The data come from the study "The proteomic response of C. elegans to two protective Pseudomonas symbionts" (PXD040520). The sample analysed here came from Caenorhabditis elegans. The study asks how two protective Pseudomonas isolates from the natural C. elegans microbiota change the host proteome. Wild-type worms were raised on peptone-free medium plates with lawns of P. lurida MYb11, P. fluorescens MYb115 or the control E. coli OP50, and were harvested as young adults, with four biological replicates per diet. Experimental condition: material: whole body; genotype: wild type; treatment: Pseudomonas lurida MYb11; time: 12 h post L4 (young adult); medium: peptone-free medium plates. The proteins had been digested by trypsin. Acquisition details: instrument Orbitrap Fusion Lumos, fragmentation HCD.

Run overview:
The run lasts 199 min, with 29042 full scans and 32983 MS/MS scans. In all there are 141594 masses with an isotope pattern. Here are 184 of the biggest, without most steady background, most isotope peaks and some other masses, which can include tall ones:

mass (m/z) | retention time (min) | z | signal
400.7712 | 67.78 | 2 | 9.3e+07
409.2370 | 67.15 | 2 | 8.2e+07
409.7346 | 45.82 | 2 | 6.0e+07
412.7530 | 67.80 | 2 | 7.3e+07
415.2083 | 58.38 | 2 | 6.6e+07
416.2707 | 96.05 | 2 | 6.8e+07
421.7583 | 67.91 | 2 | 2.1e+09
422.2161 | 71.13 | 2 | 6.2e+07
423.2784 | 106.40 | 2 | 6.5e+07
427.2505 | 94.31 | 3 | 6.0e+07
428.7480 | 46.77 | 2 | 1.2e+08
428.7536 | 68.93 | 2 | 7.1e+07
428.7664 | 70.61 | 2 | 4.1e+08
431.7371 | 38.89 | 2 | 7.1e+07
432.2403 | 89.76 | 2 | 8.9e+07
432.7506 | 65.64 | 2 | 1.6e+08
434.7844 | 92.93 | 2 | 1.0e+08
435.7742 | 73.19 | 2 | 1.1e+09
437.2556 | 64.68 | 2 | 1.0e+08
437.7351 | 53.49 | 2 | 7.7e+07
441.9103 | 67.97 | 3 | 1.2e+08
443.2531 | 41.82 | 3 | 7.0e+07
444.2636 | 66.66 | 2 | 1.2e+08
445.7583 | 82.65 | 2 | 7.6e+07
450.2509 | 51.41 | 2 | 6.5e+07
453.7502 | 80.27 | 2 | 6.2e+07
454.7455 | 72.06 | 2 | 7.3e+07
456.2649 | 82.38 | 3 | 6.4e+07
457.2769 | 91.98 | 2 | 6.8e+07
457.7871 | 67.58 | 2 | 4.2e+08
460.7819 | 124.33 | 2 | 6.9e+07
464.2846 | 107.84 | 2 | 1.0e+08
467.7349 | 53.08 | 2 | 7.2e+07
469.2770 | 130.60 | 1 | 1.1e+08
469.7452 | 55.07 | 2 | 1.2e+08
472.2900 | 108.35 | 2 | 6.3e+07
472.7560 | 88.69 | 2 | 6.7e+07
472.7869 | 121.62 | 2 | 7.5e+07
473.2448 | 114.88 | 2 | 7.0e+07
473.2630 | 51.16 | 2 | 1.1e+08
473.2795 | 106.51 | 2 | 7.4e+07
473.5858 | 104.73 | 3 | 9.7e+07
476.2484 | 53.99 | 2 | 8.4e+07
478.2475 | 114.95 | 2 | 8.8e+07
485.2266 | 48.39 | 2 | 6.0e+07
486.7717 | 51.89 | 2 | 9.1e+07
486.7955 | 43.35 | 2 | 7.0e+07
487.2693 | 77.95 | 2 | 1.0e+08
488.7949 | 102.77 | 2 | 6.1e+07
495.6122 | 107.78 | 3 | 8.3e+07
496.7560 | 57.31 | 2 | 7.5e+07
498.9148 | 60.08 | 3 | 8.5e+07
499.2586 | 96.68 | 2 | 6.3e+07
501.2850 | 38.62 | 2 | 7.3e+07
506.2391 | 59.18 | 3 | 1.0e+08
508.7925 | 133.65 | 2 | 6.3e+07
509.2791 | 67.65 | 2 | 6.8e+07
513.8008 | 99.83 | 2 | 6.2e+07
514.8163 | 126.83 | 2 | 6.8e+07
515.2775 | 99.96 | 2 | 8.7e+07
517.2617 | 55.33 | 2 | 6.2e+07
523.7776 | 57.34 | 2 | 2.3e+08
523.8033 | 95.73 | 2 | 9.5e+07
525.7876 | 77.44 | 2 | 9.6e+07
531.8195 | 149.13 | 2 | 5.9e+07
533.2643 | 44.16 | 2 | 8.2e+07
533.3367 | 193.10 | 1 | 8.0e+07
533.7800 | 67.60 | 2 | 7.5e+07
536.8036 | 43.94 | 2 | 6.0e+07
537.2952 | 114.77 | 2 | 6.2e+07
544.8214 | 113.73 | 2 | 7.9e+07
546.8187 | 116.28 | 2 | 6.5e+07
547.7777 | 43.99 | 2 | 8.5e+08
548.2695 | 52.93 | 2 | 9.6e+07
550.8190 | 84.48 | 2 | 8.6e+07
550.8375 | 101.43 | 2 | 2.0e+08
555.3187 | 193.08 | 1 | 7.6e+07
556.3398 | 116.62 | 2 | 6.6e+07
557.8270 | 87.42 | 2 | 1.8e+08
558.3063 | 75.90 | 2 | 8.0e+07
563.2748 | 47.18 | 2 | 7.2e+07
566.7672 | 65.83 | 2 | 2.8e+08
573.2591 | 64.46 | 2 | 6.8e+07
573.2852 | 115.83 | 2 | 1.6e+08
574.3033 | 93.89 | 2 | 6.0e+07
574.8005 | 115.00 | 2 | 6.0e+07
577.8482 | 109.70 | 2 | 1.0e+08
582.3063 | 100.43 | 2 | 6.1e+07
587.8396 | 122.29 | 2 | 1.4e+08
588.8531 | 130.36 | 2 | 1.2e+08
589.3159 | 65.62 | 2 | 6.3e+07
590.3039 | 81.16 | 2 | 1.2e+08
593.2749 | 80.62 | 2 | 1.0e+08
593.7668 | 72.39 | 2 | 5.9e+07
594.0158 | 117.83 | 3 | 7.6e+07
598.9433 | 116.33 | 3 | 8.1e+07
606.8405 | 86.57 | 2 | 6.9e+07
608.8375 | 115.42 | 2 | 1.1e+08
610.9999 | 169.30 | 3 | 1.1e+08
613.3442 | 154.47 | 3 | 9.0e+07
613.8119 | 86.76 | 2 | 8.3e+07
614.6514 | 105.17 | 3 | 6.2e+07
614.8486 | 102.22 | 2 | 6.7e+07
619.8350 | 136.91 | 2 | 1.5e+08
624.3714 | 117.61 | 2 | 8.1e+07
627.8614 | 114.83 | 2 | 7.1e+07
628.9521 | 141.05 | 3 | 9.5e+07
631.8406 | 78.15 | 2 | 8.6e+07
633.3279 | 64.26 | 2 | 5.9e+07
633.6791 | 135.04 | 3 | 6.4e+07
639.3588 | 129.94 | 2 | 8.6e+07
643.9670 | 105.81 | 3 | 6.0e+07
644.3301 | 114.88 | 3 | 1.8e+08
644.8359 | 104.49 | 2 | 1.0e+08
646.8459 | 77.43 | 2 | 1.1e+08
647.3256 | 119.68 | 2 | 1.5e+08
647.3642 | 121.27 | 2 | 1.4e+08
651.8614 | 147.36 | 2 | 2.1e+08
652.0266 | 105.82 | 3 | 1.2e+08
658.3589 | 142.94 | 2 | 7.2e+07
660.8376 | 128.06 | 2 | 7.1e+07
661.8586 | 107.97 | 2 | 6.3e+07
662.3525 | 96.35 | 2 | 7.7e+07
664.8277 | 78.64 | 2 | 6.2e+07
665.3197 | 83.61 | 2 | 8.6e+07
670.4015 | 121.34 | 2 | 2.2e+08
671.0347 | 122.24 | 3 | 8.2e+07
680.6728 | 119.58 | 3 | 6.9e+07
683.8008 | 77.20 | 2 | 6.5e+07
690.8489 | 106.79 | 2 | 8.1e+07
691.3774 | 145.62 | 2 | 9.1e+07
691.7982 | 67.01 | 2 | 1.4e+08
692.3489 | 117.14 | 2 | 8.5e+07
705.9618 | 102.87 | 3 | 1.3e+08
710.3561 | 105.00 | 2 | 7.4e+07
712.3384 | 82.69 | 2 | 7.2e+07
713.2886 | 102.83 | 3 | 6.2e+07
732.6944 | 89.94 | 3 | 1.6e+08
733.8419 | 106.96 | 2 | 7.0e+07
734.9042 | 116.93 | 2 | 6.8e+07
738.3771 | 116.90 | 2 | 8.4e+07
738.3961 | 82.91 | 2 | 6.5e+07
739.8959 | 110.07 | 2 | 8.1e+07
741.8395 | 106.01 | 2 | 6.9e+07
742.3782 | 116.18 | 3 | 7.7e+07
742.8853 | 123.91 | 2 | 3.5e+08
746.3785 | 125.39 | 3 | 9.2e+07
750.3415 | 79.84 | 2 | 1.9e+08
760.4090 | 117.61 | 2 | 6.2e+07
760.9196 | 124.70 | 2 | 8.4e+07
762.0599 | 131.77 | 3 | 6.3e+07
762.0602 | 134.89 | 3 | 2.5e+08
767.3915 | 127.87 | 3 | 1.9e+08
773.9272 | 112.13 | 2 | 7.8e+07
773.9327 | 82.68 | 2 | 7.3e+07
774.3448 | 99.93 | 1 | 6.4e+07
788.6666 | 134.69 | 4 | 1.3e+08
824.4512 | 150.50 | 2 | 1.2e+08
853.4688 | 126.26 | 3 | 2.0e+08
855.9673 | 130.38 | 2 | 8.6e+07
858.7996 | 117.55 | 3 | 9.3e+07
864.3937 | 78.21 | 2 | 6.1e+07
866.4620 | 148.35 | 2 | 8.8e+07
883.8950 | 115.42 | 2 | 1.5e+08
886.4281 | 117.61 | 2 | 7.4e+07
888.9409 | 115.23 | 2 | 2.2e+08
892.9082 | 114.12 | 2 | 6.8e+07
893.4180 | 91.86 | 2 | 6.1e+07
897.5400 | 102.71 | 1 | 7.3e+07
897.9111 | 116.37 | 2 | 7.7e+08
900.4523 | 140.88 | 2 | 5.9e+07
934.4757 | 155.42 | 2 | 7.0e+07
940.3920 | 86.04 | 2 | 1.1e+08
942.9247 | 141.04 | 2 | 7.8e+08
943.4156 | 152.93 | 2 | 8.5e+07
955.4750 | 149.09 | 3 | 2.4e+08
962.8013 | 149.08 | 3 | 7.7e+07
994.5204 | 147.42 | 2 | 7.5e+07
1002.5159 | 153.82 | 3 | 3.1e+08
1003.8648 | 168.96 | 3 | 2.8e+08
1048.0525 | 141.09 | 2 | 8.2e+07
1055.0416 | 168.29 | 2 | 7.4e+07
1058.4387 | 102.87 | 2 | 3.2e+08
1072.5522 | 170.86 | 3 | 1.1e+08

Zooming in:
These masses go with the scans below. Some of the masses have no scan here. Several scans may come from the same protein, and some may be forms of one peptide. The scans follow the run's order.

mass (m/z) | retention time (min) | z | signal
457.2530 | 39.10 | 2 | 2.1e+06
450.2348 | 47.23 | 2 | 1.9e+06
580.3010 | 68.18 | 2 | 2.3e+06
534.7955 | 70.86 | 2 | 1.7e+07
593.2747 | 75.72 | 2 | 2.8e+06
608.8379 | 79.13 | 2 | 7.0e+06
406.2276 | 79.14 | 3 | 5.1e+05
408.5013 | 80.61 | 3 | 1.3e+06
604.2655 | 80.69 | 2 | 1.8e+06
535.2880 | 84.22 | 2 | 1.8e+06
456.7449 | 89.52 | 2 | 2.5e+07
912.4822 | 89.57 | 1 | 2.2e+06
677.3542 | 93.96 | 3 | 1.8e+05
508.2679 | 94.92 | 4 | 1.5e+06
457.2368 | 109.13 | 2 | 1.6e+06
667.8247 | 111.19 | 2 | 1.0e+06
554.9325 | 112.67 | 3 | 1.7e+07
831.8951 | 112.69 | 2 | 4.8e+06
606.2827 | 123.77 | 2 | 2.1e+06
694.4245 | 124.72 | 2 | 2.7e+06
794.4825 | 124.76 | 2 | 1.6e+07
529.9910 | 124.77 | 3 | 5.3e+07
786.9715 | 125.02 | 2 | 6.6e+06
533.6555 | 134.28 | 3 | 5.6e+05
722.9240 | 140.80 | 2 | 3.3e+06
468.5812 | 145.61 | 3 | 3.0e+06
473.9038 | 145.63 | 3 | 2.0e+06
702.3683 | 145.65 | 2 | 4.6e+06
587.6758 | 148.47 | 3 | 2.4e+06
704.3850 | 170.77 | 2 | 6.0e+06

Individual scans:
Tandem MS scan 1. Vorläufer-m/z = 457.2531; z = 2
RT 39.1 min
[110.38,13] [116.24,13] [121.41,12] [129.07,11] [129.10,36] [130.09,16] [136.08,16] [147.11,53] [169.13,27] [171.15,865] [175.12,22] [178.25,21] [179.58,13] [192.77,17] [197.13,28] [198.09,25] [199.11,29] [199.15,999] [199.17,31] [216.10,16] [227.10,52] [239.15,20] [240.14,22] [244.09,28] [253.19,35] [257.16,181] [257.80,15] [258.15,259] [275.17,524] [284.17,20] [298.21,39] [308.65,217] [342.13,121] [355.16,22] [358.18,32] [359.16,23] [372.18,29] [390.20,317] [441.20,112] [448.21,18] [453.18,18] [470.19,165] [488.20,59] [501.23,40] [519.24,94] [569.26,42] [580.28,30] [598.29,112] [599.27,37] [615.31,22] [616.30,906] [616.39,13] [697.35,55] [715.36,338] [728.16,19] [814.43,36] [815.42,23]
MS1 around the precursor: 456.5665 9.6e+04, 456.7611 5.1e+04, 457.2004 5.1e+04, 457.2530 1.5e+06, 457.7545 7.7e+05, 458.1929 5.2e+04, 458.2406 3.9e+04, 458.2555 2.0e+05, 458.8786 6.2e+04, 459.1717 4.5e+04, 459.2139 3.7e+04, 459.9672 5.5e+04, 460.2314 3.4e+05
Peak assignments:
147.11  y1 +K
275.17  y2 +Q
390.20  y3 +N[Deamidated]
519.24  y4 +E
616.30  y5 +P
308.65  y5²⁺
715.36  y6 +V
358.18  y6²⁺
814.43  y7 +V
199.15  b2 +VV
298.21  b3 +V
129.10  y1-H2O
130.09  y1-NH3
257.16  y2-H2O
258.15  y2-NH3
501.23  y4-H2O
598.29  y5-H2O
599.27  y5-NH3
697.35  y6-H2O
171.15  a2
169.13  internal-VP-CO
197.13  internal-VP
199.11  internal-PE-CO
216.10  internal-N[Deamidated]Q-CO
227.10  internal-PE
244.09  internal-N[Deamidated]Q
342.13  internal-PEN[Deamidated]
441.20  internal-VPEN[Deamidated]
470.19  internal-PEN[Deamidated]Q
First choice: VVVPEN[Deamidated]QK [99%]
Protein: Vitellogenin-2 (vit-2, P05690) (or a close relative)

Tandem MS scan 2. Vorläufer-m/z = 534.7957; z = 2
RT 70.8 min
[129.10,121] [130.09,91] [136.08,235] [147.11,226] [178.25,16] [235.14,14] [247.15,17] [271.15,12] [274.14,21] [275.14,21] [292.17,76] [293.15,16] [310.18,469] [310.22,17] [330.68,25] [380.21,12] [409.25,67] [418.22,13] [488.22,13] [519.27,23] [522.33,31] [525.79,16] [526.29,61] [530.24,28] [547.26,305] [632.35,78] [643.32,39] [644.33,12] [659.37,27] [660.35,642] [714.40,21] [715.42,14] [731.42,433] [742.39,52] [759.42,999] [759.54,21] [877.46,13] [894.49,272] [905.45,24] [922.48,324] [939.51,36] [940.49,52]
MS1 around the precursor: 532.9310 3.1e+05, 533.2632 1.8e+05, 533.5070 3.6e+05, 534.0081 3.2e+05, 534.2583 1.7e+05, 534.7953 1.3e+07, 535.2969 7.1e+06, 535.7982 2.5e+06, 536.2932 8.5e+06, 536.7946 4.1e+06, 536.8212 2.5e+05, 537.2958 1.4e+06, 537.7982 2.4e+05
Peak assignments:
147.11  y1 +K
310.18  y2 +Y
409.25  y3 +V
522.33  y4 +I
271.15  b2 +RN
418.22  b3 +F
547.26  b4 +E
274.14  b4²⁺
660.35  b5 +I
330.68  b5²⁺
759.42  b6 +V
380.21  b6²⁺
922.48  b7 +Y
129.10  y1-H2O
130.09  y1-NH3
292.17  y2-H2O
293.15  y2-NH3
530.24  b4-NH3
643.32  b5-NH3
742.39  b6-NH3
905.45  b7-NH3
519.27  a4
632.35  a5
731.42  a6
894.49  a7
525.79  precursor-H2O²⁺
526.29  precursor-NH3²⁺
136.08  imm(Y)
First choice: RNFEIVYK [99%]
Protein: Vitellogenin-2 (vit-2, P05690) (or a close relative)

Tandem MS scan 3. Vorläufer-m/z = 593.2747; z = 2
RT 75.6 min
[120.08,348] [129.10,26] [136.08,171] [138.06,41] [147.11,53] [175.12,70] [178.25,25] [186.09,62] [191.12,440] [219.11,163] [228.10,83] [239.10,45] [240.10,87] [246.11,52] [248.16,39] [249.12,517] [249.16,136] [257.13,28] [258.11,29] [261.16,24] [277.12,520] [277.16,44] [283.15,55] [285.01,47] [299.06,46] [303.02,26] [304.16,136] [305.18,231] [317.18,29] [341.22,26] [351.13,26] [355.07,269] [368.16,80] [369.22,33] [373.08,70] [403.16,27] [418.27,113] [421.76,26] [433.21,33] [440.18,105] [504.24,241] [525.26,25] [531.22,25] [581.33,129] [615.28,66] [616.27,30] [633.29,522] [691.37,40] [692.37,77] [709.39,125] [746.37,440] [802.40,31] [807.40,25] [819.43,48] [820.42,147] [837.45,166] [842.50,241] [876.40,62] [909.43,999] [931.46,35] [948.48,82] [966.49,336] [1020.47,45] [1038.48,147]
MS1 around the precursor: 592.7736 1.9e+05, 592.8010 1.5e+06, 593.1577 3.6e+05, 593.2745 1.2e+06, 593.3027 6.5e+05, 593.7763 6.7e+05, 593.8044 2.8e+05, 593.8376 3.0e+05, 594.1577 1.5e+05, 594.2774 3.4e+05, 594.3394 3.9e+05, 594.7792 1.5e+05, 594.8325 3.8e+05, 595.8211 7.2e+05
Peak assignments:
175.12  y1 +R
304.16  y2 +E
433.21  y3 +E
504.24  y4 +A
633.29  y5 +E
746.37  y6 +I
909.43  y7 +Y
1038.48  y8 +E
277.12  b2 +FE
440.18  b3 +Y
615.28  y5-H2O
1020.47  y8-H2O
249.12  a2
249.16  internal-YI-CO
277.16  internal-YI
120.08  imm(F)
136.08  imm(Y)
First choice: FEYIEAEER [99%]
Protein: Vitellogenin-2 (vit-2, P05690) (or a close relative)
Likely co-fragmented peptide: AFEQQYLGTK, charge 2, m/z 592.80; its peaks: y1 147.11, b2 219.11, y2 248.16, y3 305.18, y4 418.27, y5 581.33, y6 709.39, y7 837.45, y8 966.49

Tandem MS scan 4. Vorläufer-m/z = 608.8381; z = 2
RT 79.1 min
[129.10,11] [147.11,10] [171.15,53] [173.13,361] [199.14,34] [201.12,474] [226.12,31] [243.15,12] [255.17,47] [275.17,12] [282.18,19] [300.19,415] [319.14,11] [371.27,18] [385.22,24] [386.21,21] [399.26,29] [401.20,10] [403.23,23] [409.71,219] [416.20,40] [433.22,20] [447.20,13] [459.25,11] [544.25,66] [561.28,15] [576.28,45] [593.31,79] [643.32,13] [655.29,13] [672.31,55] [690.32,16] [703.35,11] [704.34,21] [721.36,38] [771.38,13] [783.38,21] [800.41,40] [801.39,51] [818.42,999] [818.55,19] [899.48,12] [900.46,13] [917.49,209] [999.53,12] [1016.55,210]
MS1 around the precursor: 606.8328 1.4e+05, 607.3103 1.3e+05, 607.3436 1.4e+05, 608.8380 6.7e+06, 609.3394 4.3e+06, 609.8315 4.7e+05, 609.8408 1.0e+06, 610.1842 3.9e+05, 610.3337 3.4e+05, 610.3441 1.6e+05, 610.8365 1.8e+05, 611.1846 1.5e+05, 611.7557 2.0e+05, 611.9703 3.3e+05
Peak assignments:
147.11  y1 +K
275.17  y2 +Q
403.23  y3 +Q
593.31  y4 +W[Trp->Kynurenin]
721.36  y5 +Q
818.42  y6 +P
409.71  y6²⁺
917.49  y7 +V
459.25  y7²⁺
1016.55  y8 +V
201.12  b2 +TV
300.19  b3 +V
399.26  b4 +V
129.10  y1-H2O
385.22  y3-H2O
386.21  y3-NH3
576.28  y4-NH3
704.34  y5-NH3
801.39  y6-NH3
401.20  y6-NH3²⁺
900.46  y7-NH3
999.53  y8-NH3
282.18  b3-H2O
173.13  a2
371.27  a4
171.15  internal-VV-CO
199.14  internal-VV
226.12  internal-PQ
319.14  internal-QW[Trp->Kynurenin]
416.20  internal-PQW[Trp->Kynurenin]
447.20  internal-QW[Trp->Kynurenin]Q
544.25  internal-PQW[Trp->Kynurenin]Q
672.31  internal-PQW[Trp->Kynurenin]QQ
First choice: TVVVPQW[Trp->Kynurenin]QQK [90%]
Protein: Vitellogenin-2 (vit-2, P05690) (or a close relative)

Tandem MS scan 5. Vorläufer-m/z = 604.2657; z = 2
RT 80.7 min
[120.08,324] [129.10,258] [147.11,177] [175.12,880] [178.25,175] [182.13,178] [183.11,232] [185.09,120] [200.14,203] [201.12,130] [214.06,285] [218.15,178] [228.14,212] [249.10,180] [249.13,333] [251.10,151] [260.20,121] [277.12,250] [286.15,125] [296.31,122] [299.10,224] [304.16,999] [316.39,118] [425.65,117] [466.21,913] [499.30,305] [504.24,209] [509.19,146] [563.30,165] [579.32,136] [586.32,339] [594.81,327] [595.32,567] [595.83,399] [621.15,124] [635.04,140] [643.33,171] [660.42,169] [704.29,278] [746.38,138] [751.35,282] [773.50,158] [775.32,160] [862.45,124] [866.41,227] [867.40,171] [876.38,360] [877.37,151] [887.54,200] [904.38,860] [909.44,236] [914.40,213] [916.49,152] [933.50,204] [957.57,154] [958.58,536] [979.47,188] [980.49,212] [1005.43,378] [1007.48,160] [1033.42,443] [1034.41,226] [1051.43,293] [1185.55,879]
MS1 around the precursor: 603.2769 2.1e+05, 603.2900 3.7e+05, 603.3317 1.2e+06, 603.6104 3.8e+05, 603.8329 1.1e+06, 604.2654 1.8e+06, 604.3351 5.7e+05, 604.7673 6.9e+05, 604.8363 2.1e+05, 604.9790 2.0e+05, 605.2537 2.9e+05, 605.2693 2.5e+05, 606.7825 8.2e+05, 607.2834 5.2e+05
Relative to scan 3, this peptide measures about 21.98 Da heavier. The peaks in common include scan 3's y1, y2, y4, y6 and y7. Shifted by that mass: scan 3's b2 to 299.10.
Peak assignments:
175.12  y1 +R
304.16  y2 +E
504.24  y4 +AE
746.38  y6 +IE
909.44  y7 +Y
299.10  b2 +FE[Cation:Na]
704.29  b5 +YIE
775.32  b6 +A
904.38  b7 +E
1033.42  b8 +E
286.15  y2-H2O
876.38  a7
1005.43  a8
120.08  imm(F)
First choice: FEYIEAEER with a sodium ion in place of a proton (+21.982 Da) (unlocalised) [90%]
Protein: Vitellogenin-2 (vit-2, P05690) (or a close relative)

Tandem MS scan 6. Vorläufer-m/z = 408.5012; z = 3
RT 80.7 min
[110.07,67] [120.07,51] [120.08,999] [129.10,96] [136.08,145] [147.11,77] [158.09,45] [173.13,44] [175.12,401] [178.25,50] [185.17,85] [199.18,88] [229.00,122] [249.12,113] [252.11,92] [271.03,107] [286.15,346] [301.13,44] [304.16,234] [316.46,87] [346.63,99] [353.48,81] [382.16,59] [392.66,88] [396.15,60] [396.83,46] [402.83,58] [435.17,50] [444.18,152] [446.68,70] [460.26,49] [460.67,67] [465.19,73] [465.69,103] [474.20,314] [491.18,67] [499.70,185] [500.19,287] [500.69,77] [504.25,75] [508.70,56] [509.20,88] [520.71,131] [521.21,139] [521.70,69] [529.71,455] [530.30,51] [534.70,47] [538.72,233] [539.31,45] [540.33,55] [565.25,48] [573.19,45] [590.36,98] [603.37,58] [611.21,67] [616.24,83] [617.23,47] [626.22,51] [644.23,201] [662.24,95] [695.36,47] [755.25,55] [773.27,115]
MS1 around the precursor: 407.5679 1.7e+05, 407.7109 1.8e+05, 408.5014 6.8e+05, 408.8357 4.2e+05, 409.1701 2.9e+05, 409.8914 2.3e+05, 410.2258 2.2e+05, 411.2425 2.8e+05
Relative to scan 3, the neutral mass is about 37.95 Da heavier. The peaks in common include scan 3's y1, y2 and y4.
Peak assignments:
175.12  y1 +R
304.16  y2 +E
504.25  y4 +AE
392.66  y6²⁺ +IE[Cation:Ca]
474.20  y7²⁺ +Y
316.46  y7³⁺
538.72  y8²⁺ +E
158.09  y1-NH3
286.15  y2-H2O
465.19  y7-H2O²⁺
529.71  y8-H2O²⁺
249.12  a2
402.83  precursor-NH3³⁺
573.19  internal-EYIE[Cation:Ca]
120.08  imm(F)
136.08  imm(Y)
First choice: FEYIEAEER plus a calcium ion in place of two protons (+37.947 Da), site not determined [90%]
Protein: Vitellogenin-2 (vit-2, P05690) (or a close relative)

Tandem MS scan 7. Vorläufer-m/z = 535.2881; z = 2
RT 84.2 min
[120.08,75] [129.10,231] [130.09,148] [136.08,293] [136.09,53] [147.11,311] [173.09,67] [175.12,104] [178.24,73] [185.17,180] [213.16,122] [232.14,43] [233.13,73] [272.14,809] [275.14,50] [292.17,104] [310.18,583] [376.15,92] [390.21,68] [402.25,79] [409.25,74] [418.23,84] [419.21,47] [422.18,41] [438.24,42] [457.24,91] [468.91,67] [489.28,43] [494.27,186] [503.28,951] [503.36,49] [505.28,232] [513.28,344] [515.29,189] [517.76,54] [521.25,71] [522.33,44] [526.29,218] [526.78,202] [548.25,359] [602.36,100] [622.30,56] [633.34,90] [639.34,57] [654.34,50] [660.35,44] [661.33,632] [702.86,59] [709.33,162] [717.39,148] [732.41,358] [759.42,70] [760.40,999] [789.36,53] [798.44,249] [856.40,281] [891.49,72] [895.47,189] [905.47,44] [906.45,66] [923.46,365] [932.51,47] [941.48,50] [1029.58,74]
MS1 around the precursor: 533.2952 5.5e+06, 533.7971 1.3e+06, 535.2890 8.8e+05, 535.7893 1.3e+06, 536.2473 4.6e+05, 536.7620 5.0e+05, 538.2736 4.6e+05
Compared with scan 2, the neutral mass is about 0.98 Da heavier. Shared peaks include that scan's y1, y2, y3 and y4. Moved by the same mass: that scan's b2 to 272.14, b3 to 419.21, b4 to 548.25, b5 to 661.33, b6 to 760.40.
Peak assignments:
147.11  y1 +K
310.18  y2 +Y
409.25  y3 +V
522.33  y4 +I
798.44  y6 +FE
457.24  y7²⁺ +N[Deamidated]
272.14  b2 +RN[Deamidated]
419.21  b3 +F
548.25  b4 +E
661.33  b5 +I
760.40  b6 +V
923.46  b7 +Y
129.10  y1-H2O
130.09  y1-NH3
292.17  y2-H2O
895.47  y7-H2O
905.47  b7-H2O
633.34  a5
732.41  a6
526.29  precursor-H2O²⁺
526.78  precursor-NH3²⁺
185.17  internal-IV-CO
213.16  internal-IV
390.21  internal-FEI
120.08  imm(F)
136.08  imm(Y)
First choice: RN[Deamidated]FEIVYK [99%]
Protein: Vitellogenin-2 (vit-2, P05690) (or a close relative)

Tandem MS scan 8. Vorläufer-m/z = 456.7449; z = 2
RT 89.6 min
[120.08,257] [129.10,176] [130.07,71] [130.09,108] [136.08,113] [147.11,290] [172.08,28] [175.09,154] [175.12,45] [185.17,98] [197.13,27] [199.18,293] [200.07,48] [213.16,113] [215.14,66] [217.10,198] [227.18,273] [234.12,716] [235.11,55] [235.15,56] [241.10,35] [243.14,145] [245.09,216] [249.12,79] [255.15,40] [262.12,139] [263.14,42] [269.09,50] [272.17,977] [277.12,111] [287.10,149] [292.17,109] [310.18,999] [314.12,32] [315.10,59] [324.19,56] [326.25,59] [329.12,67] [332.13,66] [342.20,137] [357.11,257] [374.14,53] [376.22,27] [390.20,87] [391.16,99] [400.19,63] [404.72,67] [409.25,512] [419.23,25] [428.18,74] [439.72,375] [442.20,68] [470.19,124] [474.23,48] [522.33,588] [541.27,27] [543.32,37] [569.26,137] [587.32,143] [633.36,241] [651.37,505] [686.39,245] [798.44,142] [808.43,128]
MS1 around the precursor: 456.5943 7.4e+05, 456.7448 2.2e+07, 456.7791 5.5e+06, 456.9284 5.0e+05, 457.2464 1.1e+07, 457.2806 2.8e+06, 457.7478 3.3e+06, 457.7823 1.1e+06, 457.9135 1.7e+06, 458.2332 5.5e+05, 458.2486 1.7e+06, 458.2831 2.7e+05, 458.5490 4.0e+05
Against scan 2, this peptide measures about 156.10 Da lighter. The peaks in common include that scan's y1, y2, y3 and y4. Moved by the same mass: scan 2's b3 to 262.12 (b2 here), b4 to 391.16 (b3 here).
Peak assignments:
147.11  y1 +K
310.18  y2 +Y
409.25  y3 +V
522.33  y4 +I
651.37  y5 +E
798.44  y6 +F
262.12  b2 +NF
391.16  b3 +E
129.10  y1-H2O
130.09  y1-NH3
292.17  y2-H2O
633.36  y5-H2O
245.09  b2-NH3
374.14  b3-NH3
234.12  a2
185.17  internal-IV-CO
213.16  internal-IV
215.14  internal-EI-CO
235.15  internal-VY-CO
243.14  internal-EI
249.12  internal-FE-CO
263.14  internal-VY
277.12  internal-FE
324.19  internal-EIV-H2O
342.20  internal-EIV
376.22  internal-IVY
390.20  internal-FEI
120.08  imm(F)
136.08  imm(Y)
First choice: NFEIVYK [99%]
Protein: Vitellogenin-2 (vit-2, P05690) (or a close relative)
Likely co-fragmented peptide: LLVISDPR, charge 2, m/z 456.78; its peaks: y1 175.12, b2 227.18, y2 272.17, b3 326.25, y4 474.23, y5 587.32, y6 686.39

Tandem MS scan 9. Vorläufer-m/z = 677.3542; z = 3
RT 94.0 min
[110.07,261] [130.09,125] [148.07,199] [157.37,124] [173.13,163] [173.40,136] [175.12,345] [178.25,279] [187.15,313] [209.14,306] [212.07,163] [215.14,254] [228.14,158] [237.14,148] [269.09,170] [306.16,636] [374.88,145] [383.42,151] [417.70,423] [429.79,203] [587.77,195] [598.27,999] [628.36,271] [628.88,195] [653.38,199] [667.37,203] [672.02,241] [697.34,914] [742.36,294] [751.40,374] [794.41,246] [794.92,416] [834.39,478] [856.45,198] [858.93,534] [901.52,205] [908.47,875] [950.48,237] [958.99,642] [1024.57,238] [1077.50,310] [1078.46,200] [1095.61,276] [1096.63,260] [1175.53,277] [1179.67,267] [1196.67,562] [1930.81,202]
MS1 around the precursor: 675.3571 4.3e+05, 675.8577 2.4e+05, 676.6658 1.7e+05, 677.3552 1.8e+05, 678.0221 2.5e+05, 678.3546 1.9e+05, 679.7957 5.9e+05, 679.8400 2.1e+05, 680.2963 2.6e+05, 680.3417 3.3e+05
Peak assignments:
175.12  y1 +R
306.16  y2 +M
598.27  y4 +YE
697.34  y5 +V
834.39  y6 +H
417.70  y6²⁺
794.41  y14²⁺
858.93  y15²⁺ +E
908.47  y16²⁺ +V
958.99  y17²⁺ +T
215.14  b2 +LT
1024.57  b10
1095.61  b11 +A
1196.67  b12 +T
667.37  b13²⁺ +H
950.48  y17-NH3²⁺
187.15  a2
209.14  internal-HV-CO
237.14  internal-HV
110.07  imm(H)
First choice: LTVEARPSVAATHVYEMR [99%]
Protein: Vitellogenin-2 (vit-2, P05690) (or a close relative)

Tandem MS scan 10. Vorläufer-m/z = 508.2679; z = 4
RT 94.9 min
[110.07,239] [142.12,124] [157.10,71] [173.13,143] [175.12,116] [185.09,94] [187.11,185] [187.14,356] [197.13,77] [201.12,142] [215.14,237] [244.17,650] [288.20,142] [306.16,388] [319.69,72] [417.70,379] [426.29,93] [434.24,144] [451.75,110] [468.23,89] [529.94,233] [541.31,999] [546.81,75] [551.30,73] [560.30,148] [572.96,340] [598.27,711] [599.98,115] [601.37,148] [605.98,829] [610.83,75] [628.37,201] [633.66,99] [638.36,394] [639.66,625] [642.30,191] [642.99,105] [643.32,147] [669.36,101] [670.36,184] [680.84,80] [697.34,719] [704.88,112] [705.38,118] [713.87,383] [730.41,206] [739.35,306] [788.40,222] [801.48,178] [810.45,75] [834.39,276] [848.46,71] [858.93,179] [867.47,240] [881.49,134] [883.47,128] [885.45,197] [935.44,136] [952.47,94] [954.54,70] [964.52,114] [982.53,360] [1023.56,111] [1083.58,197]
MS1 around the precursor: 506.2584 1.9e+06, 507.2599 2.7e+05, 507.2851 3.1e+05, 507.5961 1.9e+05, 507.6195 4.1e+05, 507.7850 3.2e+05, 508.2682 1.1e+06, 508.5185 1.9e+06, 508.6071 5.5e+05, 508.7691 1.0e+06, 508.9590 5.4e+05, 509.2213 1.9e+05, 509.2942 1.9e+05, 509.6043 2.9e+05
Same neutral mass as scan 9, at another charge. Recurring here: that scan's b2, y1, y2, y4, y5, y6, y6²⁺ and y15²⁺.
Peak assignments:
175.12  y1 +R
306.16  y2 +M
598.27  y4 +YE
697.34  y5 +V
834.39  y6 +H
417.70  y6²⁺
935.44  y7 +T
468.23  y7²⁺
680.84  y12²⁺
529.94  y14³⁺ +AR
858.93  y15²⁺ +E
572.96  y15³⁺
605.98  y16³⁺ +V
639.66  y17³⁺ +T
215.14  b2 +LT
197.13  b2-H2O
187.14  a2
157.10  internal-PS-CO
173.13  internal-TV-CO
185.09  internal-PS
187.11  internal-SV
201.12  internal-TV
110.07  imm(H)
First choice: LTVEARPSVAATHVYEMR [99%]
Protein: Vitellogenin-2 (vit-2, P05690) (or a close relative)

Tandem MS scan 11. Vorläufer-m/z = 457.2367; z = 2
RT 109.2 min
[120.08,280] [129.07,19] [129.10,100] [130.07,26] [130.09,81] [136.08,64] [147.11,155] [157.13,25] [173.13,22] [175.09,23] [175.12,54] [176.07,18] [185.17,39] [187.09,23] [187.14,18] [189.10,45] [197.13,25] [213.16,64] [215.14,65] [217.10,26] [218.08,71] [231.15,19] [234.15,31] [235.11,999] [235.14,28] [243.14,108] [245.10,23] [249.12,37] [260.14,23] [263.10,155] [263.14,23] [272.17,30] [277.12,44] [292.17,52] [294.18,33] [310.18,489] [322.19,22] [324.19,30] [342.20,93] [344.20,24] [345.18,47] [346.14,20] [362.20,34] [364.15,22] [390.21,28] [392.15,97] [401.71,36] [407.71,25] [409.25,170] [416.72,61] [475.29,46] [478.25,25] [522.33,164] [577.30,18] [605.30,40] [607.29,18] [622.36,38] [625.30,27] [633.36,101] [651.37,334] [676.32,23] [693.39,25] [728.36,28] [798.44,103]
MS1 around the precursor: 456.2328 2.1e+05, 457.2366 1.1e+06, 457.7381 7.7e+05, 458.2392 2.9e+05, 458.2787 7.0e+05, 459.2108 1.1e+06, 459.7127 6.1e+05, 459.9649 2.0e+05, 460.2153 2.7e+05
Compared with scan 8, this peptide measures about 0.98 Da heavier. Recurring here: that scan's y1, y2, y3, y4, y5 and y6. Moved by the same mass: that scan's b2 to 263.10, b3 to 392.15.
Peak assignments:
147.11  y1 +K
310.18  y2 +Y
409.25  y3 +V
522.33  y4 +I
651.37  y5 +E
798.44  y6 +F
263.10  b2 +N[Deamidated]F
392.15  b3 +E
129.10  y1-H2O
130.09  y1-NH3
292.17  y2-H2O
633.36  y5-H2O
245.10  b2-H2O
235.11  a2
364.15  a3
185.17  internal-IV-CO
213.16  internal-IV
215.14  internal-EI-CO
243.14  internal-EI
249.12  internal-FE-CO
277.12  internal-FE
324.19  internal-EIV-H2O
342.20  internal-EIV
390.21  internal-FEI
120.08  imm(F)
136.08  imm(Y)
First choice: N[Deamidated]FEIVYK [99%]
Protein: Vitellogenin-2 (vit-2, P05690) (or a close relative)

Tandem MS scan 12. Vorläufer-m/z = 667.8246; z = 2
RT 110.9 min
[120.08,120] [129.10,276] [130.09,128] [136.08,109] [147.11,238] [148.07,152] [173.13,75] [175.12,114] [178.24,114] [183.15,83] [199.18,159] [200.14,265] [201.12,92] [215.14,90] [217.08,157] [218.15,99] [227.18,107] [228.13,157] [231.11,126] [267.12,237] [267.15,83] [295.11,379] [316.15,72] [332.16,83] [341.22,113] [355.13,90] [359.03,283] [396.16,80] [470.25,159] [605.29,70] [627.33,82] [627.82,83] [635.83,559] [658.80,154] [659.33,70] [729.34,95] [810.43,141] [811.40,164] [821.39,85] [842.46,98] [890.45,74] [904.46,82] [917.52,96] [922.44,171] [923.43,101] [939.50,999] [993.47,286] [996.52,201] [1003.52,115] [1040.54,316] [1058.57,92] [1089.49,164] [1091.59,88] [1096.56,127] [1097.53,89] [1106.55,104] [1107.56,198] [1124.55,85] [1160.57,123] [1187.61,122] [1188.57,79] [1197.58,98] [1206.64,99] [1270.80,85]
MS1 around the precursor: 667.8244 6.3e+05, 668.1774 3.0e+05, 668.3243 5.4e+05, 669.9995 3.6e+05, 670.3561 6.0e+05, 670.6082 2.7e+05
Peak assignments:
147.11  y1 +K
729.34  y6
939.50  y8 +PL
470.25  y8²⁺
1040.54  y9 +T
1187.61  y10 +F
295.11  b2 +M[Oxidation]F
396.16  b3 +T
1089.49  b9
129.10  y1-H2O
130.09  y1-NH3
231.11  b2-CH4SO
332.16  b3-CH4SO
267.12  a2
635.83  precursor-CH4SO²⁺
120.08  imm(F)
First choice: M[Oxidation]FTPLFEQGVK + a sodium ion in place of a proton (+21.982 Da) (site open) [90%]
Protein: Vitellogenin-2 (vit-2, P05690) (or a close relative)

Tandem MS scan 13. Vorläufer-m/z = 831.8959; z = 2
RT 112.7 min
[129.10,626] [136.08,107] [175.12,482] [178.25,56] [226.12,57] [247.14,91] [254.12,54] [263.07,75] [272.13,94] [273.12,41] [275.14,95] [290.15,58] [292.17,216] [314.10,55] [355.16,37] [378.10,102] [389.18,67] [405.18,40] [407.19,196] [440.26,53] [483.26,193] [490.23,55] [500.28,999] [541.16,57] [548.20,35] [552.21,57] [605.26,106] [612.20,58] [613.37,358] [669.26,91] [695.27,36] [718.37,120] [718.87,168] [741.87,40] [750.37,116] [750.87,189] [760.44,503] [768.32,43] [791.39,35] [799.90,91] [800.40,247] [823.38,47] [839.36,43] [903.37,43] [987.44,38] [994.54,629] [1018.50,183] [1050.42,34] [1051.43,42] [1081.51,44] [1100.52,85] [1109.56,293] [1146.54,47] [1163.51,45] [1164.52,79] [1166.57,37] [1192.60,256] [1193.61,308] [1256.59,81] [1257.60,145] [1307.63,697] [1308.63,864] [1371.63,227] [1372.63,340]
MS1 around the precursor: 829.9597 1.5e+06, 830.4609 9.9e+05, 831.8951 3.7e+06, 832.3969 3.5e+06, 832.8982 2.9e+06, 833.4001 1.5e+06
Peak assignments:
175.12  y1 +R
290.15  y2 +D
500.28  y4 +PI
613.37  y5 +L
760.44  y6 +F
994.54  y8 +YA
1109.56  y9 +D
1256.59  y10 +M[Oxidation]
1371.63  y11 +D
750.37  y12²⁺ +K
292.17  b2 +YK
407.19  b3 +D
669.26  b5 +M[Oxidation]D
1050.42  b8 +YAF
1163.51  b9 +L
273.12  y2-NH3
483.26  y4-NH3
1192.60  y10-CH4SO
1307.63  y11-CH4SO
718.37  y12-CH4SO²⁺
275.14  b2-NH3
389.18  b3-H2O
490.23  b4-CH4SO
605.26  b5-CH4SO
768.32  b6-CH4SO
839.36  b7-CH4SO
799.90  precursor-CH4SO²⁺
263.07  internal-DM[Oxidation]
378.10  internal-DM[Oxidation]D
541.16  internal-DM[Oxidation]DY
136.08  imm(Y)
718.87  y12-CH4SO²⁺ iso1
750.87  y12²⁺ iso1
1193.61  y10-CH4SO iso1
1308.63  y11-CH4SO iso1
1372.63  y11 iso1
First choice: YKDM[Oxidation]DYAFLPIDR [99%]
Protein: Vitellogenin-2 (vit-2, P05690)

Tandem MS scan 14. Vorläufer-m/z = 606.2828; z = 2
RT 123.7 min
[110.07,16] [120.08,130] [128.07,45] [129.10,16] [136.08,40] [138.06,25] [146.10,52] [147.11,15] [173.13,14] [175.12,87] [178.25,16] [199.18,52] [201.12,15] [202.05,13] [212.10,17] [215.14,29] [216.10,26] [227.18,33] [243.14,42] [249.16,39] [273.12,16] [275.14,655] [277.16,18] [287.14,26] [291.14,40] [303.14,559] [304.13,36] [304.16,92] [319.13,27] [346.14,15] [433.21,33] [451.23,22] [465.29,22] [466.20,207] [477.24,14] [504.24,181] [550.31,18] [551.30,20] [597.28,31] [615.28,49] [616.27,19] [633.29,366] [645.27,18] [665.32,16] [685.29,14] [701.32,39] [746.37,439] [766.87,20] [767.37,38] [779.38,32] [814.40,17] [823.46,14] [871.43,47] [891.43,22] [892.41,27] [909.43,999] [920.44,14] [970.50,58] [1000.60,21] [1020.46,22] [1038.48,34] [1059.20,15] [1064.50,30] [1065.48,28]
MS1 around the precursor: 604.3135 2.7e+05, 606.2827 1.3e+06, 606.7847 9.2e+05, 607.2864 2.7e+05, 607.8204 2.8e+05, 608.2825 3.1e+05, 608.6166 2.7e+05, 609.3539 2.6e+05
Relative to scan 3, the neutral mass is about 26.02 Da heavier. Shared peaks include scan 3's y1, y2, y3, y4, y5, y6, y7 and y8. Shifted by that mass: scan 3's b2 to 303.14, b3 to 466.20.
Peak assignments:
175.12  y1 +R
304.16  y2 +E
433.21  y3 +E
504.24  y4 +A
633.29  y5 +E
746.37  y6 +I
909.43  y7 +Y
1038.48  y8 +E
303.14  b2 +[Delta:H(2)C(2)]-FE
466.20  b3 +Y
287.14  y2-NH3
615.28  y5-H2O
891.43  y7-H2O
892.41  y7-NH3
1020.46  y8-H2O
146.10  a1
275.14  a2
597.28  precursor-H2O²⁺
215.14  internal-IE-CO
243.14  internal-IE
249.16  internal-YI-CO
277.16  internal-YI
477.24  internal-YIEA
120.08  imm(F)
136.08  imm(Y)
First choice: [Delta:H(2)C(2)]-FEYIEAEER [85%]
Protein: Vitellogenin-2 (vit-2, P05690) (or a close relative)

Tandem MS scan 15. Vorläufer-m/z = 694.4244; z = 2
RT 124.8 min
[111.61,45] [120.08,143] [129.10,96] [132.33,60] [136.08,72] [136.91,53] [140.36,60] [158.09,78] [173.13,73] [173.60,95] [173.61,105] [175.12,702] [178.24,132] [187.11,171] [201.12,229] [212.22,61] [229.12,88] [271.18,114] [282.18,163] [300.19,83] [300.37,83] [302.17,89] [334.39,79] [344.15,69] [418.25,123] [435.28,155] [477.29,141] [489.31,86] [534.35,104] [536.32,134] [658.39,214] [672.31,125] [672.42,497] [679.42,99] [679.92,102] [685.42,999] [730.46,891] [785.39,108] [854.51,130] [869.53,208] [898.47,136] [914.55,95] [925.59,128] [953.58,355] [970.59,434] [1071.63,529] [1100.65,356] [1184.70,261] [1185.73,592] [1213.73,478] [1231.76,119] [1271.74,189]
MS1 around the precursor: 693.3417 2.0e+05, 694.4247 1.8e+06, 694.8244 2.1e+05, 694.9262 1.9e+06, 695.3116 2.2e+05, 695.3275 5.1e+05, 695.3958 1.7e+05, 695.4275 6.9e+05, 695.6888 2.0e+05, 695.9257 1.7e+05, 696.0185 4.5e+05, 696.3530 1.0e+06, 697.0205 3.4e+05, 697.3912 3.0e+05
Peak assignments:
175.12  y1 +R
435.28  y3 +FL
534.35  y4 +V
730.46  y6 +PV
187.11  b2 +VS
300.19  b3 +L
658.39  b6 +TTR
854.51  b8 +PV
953.58  b9 +V
477.29  b9²⁺
1100.65  b10 +F
1213.73  b11 +L
158.09  y1-NH3
271.18  y2-NH3
418.25  y3-NH3
869.53  y7-NH3
970.59  y8-NH3
1071.63  y9-NH3
536.32  y9-NH3²⁺
1184.70  y10-NH3
1271.74  y11-NH3
282.18  b3-H2O
925.59  a9
1185.73  a11
685.42  precursor-H2O²⁺
173.13  internal-SL-CO
201.12  internal-SL
120.08  imm(F)
First choice: VSLTTRPVVFLR [99%]
Protein: Vitellogenin-2 (vit-2, P05690)

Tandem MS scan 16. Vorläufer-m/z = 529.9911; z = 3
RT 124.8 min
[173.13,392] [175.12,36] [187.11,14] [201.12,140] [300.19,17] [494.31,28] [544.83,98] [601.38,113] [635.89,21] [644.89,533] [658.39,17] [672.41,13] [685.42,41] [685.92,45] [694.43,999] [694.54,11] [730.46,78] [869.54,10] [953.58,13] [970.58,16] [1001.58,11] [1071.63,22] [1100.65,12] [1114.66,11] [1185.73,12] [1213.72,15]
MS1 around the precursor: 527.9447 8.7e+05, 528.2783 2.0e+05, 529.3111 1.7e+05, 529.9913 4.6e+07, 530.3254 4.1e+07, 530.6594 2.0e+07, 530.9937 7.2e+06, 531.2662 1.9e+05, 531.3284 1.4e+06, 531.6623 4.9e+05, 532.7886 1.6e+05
Peak assignments:
175.12  y1 +R
730.46  y6
494.31  y8²⁺ +TR
544.83  y9²⁺ +T
601.38  y10²⁺ +L
644.89  y11²⁺ +S
694.43  y12²⁺ +V
201.12  b2 +SI
300.19  b3 +V
869.54  y7-NH3
970.58  y8-NH3
1071.63  y9-NH3
635.89  y11-H2O²⁺
685.42  y12-H2O²⁺
173.13  a2
187.11  internal-VS
685.92  y12-H2O²⁺ iso1
First choice: SIVSLTTRPVVFLR [99%]
Protein: Vitellogenin-2 (vit-2, P05690)

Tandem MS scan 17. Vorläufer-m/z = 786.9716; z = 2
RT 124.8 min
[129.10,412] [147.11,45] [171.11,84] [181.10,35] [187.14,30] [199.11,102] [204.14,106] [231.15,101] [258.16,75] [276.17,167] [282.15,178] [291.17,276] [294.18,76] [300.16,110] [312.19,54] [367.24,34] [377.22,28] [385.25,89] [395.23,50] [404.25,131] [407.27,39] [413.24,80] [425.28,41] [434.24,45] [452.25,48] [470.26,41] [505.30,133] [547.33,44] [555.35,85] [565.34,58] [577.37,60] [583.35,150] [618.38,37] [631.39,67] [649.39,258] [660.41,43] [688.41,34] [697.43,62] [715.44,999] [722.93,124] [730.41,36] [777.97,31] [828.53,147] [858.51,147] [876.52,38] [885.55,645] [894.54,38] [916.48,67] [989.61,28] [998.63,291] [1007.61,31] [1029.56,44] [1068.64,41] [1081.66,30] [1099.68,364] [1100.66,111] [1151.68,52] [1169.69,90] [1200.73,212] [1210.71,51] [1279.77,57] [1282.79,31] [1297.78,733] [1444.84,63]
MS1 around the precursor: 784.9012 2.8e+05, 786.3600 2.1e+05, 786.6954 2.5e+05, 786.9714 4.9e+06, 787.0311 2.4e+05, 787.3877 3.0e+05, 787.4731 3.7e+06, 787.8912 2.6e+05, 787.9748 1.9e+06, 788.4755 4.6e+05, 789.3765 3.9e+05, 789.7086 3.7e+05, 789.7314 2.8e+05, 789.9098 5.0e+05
Peak assignments:
147.11  y1 +K
204.14  y2 +G
291.17  y3 +S
404.25  y4 +I
505.30  y5 +T
618.38  y6 +L
715.44  y7 +P
828.53  y8 +L
885.55  y9 +G
998.63  y10 +L
1099.68  y11 +T
1200.73  y12 +T
1297.78  y13 +P
649.39  y13²⁺
1444.84  y14 +F
722.93  y14²⁺
276.17  b2 +KF
688.41  b6
858.51  b8 +GL
1068.64  b10 +PL
1169.69  b11 +T
1282.79  b12 +I
129.10  y1-H2O
697.43  y7-H2O
1081.66  y11-H2O
1279.77  y13-H2O
258.16  b2-H2O
1151.68  b11-H2O
660.41  a6
777.97  precursor-H2O²⁺
171.11  internal-LG
181.10  internal-PT-H2O
199.11  internal-PT
282.15  internal-PTT-H2O
294.18  internal-PLT-H2O
300.16  internal-PTT
312.19  internal-PLT
385.25  internal-TLGL
413.24  internal-PTTL
425.28  internal-LPLT
470.26  internal-PTTLG
583.35  internal-PTTLGL
First choice: KFPTTLGLPLTISGK [99%]
Protein: Vitellogenin-2 (vit-2, P05690)

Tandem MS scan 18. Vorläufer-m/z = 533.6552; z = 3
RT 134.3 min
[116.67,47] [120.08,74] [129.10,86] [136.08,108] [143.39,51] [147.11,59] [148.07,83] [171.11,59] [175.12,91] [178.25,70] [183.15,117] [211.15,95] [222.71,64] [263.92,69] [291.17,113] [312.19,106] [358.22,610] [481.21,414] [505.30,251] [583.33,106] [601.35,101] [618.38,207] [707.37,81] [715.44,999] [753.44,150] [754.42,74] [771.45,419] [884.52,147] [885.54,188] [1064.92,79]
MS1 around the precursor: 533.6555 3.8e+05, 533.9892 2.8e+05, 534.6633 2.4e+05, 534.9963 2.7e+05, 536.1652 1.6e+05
Compared with scan 17, this peptide measures about 26.02 Da heavier. Shared peaks include scan 17's y1, y3, y5, y6, y7 and y9. Shifted by that mass: scan 17's b8 to 884.52.
Peak assignments:
147.11  y1 +K
291.17  y3 +SG
505.30  y5 +TI
618.38  y6 +L
715.44  y7 +P
358.22  y7²⁺
885.54  y9 +GL
601.35  b5
771.45  b7 +LG
884.52  b8 +L
129.10  y1-H2O
583.33  b5-H2O
753.44  b7-H2O
754.42  b7-NH3
171.11  internal-LG
183.15  internal-LP-CO
211.15  internal-LP
312.19  internal-PLT
120.08  imm(F)
First choice: [Delta:H(2)C(2)]-KFPTTLGLPLTISGK [75%]
Protein: Vitellogenin-2 (vit-2, P05690), if the peptide is right

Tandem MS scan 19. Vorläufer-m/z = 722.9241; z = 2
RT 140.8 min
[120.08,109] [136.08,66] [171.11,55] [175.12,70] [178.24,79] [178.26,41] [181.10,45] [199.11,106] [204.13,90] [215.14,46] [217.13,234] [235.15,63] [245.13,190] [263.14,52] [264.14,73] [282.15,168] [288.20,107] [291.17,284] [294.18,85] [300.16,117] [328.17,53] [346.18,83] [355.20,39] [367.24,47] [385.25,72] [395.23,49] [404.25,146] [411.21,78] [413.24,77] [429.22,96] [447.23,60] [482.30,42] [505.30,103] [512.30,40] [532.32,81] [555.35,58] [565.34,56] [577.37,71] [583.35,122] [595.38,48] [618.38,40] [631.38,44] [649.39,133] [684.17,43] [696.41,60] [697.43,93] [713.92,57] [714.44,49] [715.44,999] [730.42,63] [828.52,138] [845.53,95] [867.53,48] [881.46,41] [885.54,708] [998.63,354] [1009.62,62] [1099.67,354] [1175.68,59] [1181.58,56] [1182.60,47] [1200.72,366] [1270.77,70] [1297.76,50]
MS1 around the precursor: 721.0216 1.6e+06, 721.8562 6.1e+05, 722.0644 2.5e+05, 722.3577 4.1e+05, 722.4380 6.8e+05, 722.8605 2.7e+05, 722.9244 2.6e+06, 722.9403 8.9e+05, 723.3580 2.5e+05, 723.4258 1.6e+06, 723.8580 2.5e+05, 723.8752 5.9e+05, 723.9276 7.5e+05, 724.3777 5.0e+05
Against scan 17, this peptide measures about 128.10 Da lighter. The peaks in common include scan 17's y6, y7, y8, y9, y10, y11, y12 and y13²⁺. Moved by the same mass: scan 17's b8 to 730.42 (b7 here).
Peak assignments:
204.13  y2 +GK
291.17  y3 +S
404.25  y4 +I
505.30  y5 +T
618.38  y6 +L
715.44  y7 +P
828.52  y8 +L
885.54  y9 +G
998.63  y10 +L
1099.67  y11 +T
1200.72  y12 +T
649.39  y13²⁺ +P
245.13  b2 +FP
346.18  b3 +T
447.23  b4 +T
730.42  b7 +LGL
697.43  y7-H2O
867.53  y9-H2O
328.17  b3-H2O
429.22  b4-H2O
217.13  a2
713.92  precursor-H2O²⁺
171.11  internal-LG
181.10  internal-PT-H2O
199.11  internal-PT
215.14  internal-TL
282.15  internal-PTT-H2O
300.16  internal-PTT
385.25  internal-TLGL
413.24  internal-PTTL
583.35  internal-PTTLGL
120.08  imm(F)
First choice: FPTTLGLPLTISGK [99%]
Protein: Vitellogenin-2 (vit-2, P05690)

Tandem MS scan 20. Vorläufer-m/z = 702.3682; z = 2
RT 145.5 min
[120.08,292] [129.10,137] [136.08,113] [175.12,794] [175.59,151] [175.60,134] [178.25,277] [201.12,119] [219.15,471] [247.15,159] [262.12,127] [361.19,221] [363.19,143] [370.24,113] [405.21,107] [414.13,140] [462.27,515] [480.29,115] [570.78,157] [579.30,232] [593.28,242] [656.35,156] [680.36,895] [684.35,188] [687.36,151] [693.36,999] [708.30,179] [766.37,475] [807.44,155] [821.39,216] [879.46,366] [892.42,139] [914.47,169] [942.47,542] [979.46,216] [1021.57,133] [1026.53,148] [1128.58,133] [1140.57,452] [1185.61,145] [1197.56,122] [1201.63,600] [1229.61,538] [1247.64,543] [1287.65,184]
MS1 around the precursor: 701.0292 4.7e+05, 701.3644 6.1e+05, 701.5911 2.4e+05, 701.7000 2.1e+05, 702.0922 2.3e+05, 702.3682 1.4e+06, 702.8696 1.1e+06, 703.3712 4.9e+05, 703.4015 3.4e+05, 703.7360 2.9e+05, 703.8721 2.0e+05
Peak assignments:
175.12  y1 +R
363.19  y3 +ST
462.27  y4 +V
579.30  y10²⁺
247.15  b2 +VF
361.19  b3 +N
942.47  b8
1128.58  b10 +VS
1229.61  b11 +T
766.37  y7-NH3
879.46  y8-NH3
1026.53  y9-NH3
1140.57  y10-NH3
570.78  y10-NH3²⁺
1287.65  y11-NH3
219.15  a2
914.47  a8
1201.63  a11
693.36  precursor-H2O²⁺
262.12  internal-FN
120.08  imm(F)
First choice: VFNFLGLEVSTR + a sodium ion in place of a proton (+21.982 Da) (site open) [90%]
Protein: Vitellogenin-2 (vit-2, P05690) (or a close relative)

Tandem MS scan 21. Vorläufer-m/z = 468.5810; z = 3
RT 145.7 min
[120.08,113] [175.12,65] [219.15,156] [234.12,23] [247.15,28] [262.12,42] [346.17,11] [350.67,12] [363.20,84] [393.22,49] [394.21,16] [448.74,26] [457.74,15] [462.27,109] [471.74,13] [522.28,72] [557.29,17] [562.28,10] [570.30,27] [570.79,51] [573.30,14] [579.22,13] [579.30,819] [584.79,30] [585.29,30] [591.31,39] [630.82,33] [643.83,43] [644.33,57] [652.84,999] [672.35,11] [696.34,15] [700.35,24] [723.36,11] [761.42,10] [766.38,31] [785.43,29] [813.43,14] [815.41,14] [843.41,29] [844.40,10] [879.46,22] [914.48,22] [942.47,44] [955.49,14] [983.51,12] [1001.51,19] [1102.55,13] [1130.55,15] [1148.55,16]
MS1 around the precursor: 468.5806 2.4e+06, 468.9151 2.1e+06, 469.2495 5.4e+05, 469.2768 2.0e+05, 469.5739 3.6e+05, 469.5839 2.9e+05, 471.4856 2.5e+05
The same neutral mass and time as scan 20, whose b2, b8, y3, y4 and y10²⁺ are here too. So this is probably the same peptide, though this scan can't settle it alone.
Peak assignments: nothing assigned
First choice: unknown

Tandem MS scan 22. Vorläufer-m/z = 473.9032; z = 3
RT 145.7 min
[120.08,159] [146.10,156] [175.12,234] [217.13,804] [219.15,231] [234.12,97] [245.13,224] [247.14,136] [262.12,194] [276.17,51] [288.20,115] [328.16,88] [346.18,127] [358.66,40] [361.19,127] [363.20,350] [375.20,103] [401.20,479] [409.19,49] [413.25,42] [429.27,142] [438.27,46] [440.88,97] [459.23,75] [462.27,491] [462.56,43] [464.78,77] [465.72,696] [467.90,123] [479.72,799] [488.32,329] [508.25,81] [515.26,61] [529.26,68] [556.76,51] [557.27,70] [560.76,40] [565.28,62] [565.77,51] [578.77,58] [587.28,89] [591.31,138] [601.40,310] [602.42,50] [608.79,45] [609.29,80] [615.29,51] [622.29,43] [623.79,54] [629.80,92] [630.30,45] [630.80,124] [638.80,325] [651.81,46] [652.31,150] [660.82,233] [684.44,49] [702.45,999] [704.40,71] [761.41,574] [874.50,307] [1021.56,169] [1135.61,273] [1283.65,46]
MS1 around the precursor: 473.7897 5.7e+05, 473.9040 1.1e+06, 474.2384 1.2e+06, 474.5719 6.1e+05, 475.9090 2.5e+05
Peak assignments: nothing assigned
First choice: no peptide assigned

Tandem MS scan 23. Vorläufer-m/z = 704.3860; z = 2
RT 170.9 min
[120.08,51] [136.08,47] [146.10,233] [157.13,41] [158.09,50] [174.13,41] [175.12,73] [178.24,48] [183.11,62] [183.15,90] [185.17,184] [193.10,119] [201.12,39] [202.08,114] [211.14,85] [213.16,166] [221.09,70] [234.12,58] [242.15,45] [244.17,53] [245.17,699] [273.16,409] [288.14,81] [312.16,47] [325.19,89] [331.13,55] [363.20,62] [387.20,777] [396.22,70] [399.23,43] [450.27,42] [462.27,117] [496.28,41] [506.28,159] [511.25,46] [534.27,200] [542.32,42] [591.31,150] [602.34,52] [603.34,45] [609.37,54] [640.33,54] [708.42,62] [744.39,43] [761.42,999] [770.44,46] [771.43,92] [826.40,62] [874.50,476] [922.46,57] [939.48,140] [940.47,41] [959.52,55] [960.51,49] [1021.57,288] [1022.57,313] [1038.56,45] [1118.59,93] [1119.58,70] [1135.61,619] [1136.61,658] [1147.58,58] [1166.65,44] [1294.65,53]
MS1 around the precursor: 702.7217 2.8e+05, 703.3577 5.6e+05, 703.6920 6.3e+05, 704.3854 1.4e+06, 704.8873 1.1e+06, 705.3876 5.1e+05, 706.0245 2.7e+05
Against scan 20, the neutral mass is about 4.04 Da heavier. The peaks in common include that scan's y1, y3 and y4.
Peak assignments:
175.12  y1 +R
363.20  y3 +ST
462.27  y4 +V
591.31  y5 +E
761.42  y7 +GL
874.50  y8 +L
1021.57  y9 +F
1135.61  y10 +N
273.16  b2 +[Delta:H(2)C(2)]-VF
387.20  b3 +N
534.27  b4 +F
158.09  y1-NH3
744.39  y7-NH3
1118.59  y10-NH3
245.17  a2
506.28  a4
399.23  internal-GLEV
120.08  imm(F)
1022.57  y9 iso1
1136.61  y10 iso1
First choice: [Delta:H(2)C(2)]-VFNFLGLEVSTR [80%]
Protein: Vitellogenin-2 (vit-2, P05690) (or a close relative), if the peptide is right

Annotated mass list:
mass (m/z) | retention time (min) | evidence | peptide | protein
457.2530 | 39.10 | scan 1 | VVVPEN[Deamidated]QK | vit-2 (or a close relative)
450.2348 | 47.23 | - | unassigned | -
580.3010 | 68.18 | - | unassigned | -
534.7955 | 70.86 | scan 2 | RNFEIVYK | vit-2 (or a close relative)
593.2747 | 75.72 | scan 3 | FEYIEAEER | vit-2 (or a close relative)
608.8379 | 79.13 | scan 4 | TVVVPQW[Trp->Kynurenin]QQK | vit-2 (or a close relative)
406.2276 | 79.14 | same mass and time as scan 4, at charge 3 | TVVVPQW[Trp->Kynurenin]QQK | vit-2 (or a close relative)
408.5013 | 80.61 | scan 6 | FEYIEAEER and a calcium ion in place of two protons (+37.947 Da), position not fixed by the fragments | vit-2 (or a close relative)
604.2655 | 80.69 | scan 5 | FEYIEAEER, carrying a sodium ion in place of a proton (+21.982 Da) at an undetermined site | vit-2 (or a close relative)
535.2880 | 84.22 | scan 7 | RN[Deamidated]FEIVYK | vit-2 (or a close relative)
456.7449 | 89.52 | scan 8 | NFEIVYK | vit-2 (or a close relative)
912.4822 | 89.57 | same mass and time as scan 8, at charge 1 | NFEIVYK | vit-2 (or a close relative)
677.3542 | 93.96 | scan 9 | LTVEARPSVAATHVYEMR | vit-2 (or a close relative)
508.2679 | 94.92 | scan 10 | LTVEARPSVAATHVYEMR | vit-2 (or a close relative)
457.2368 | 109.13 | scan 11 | N[Deamidated]FEIVYK | vit-2 (or a close relative)
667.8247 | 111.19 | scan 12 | M[Oxidation]FTPLFEQGVK with a sodium ion in place of a proton (+21.982 Da); the site is not settled | vit-2 (or a close relative)
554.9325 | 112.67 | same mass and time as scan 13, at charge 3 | YKDM[Oxidation]DYAFLPIDR | vit-2
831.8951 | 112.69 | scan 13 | YKDM[Oxidation]DYAFLPIDR | vit-2
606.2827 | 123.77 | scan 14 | [Delta:H(2)C(2)]-FEYIEAEER | vit-2 (or a close relative)
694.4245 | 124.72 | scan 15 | VSLTTRPVVFLR | vit-2
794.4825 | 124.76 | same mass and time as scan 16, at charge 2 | SIVSLTTRPVVFLR | vit-2
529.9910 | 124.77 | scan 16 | SIVSLTTRPVVFLR | vit-2
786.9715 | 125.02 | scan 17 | KFPTTLGLPLTISGK | vit-2
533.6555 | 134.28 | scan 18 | [Delta:H(2)C(2)]-KFPTTLGLPLTISGK (uncertain) | vit-2, if the peptide is right
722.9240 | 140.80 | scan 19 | FPTTLGLPLTISGK | vit-2
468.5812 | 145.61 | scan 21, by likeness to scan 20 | VFNFLGLEVSTR, carrying a sodium ion in place of a proton (+21.982 Da) at an undetermined site | vit-2 (or a close relative)
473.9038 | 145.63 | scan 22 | unassigned | -
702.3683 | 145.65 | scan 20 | VFNFLGLEVSTR plus a sodium ion in place of a proton (+21.982 Da), site not determined | vit-2 (or a close relative)
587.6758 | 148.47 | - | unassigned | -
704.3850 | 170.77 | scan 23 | [Delta:H(2)C(2)]-VFNFLGLEVSTR (uncertain) | vit-2 (or a close relative), if the peptide is right

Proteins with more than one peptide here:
- Scans 1, 2, 3, 4, 5, 6, 7, 8, 9, 10, 11, 12, 13, 14, 15, 16, 17, 19 and 20: 13 peptides of Vitellogenin-2 (vit-2, P05690). These scans cover residues 776-788, 833-847, 869-897, 918-947, 954-972 and 979-990 of its 1613 residues. 8 of the peptides could also come from a close relative. Scans 18 and 23 may belong here too.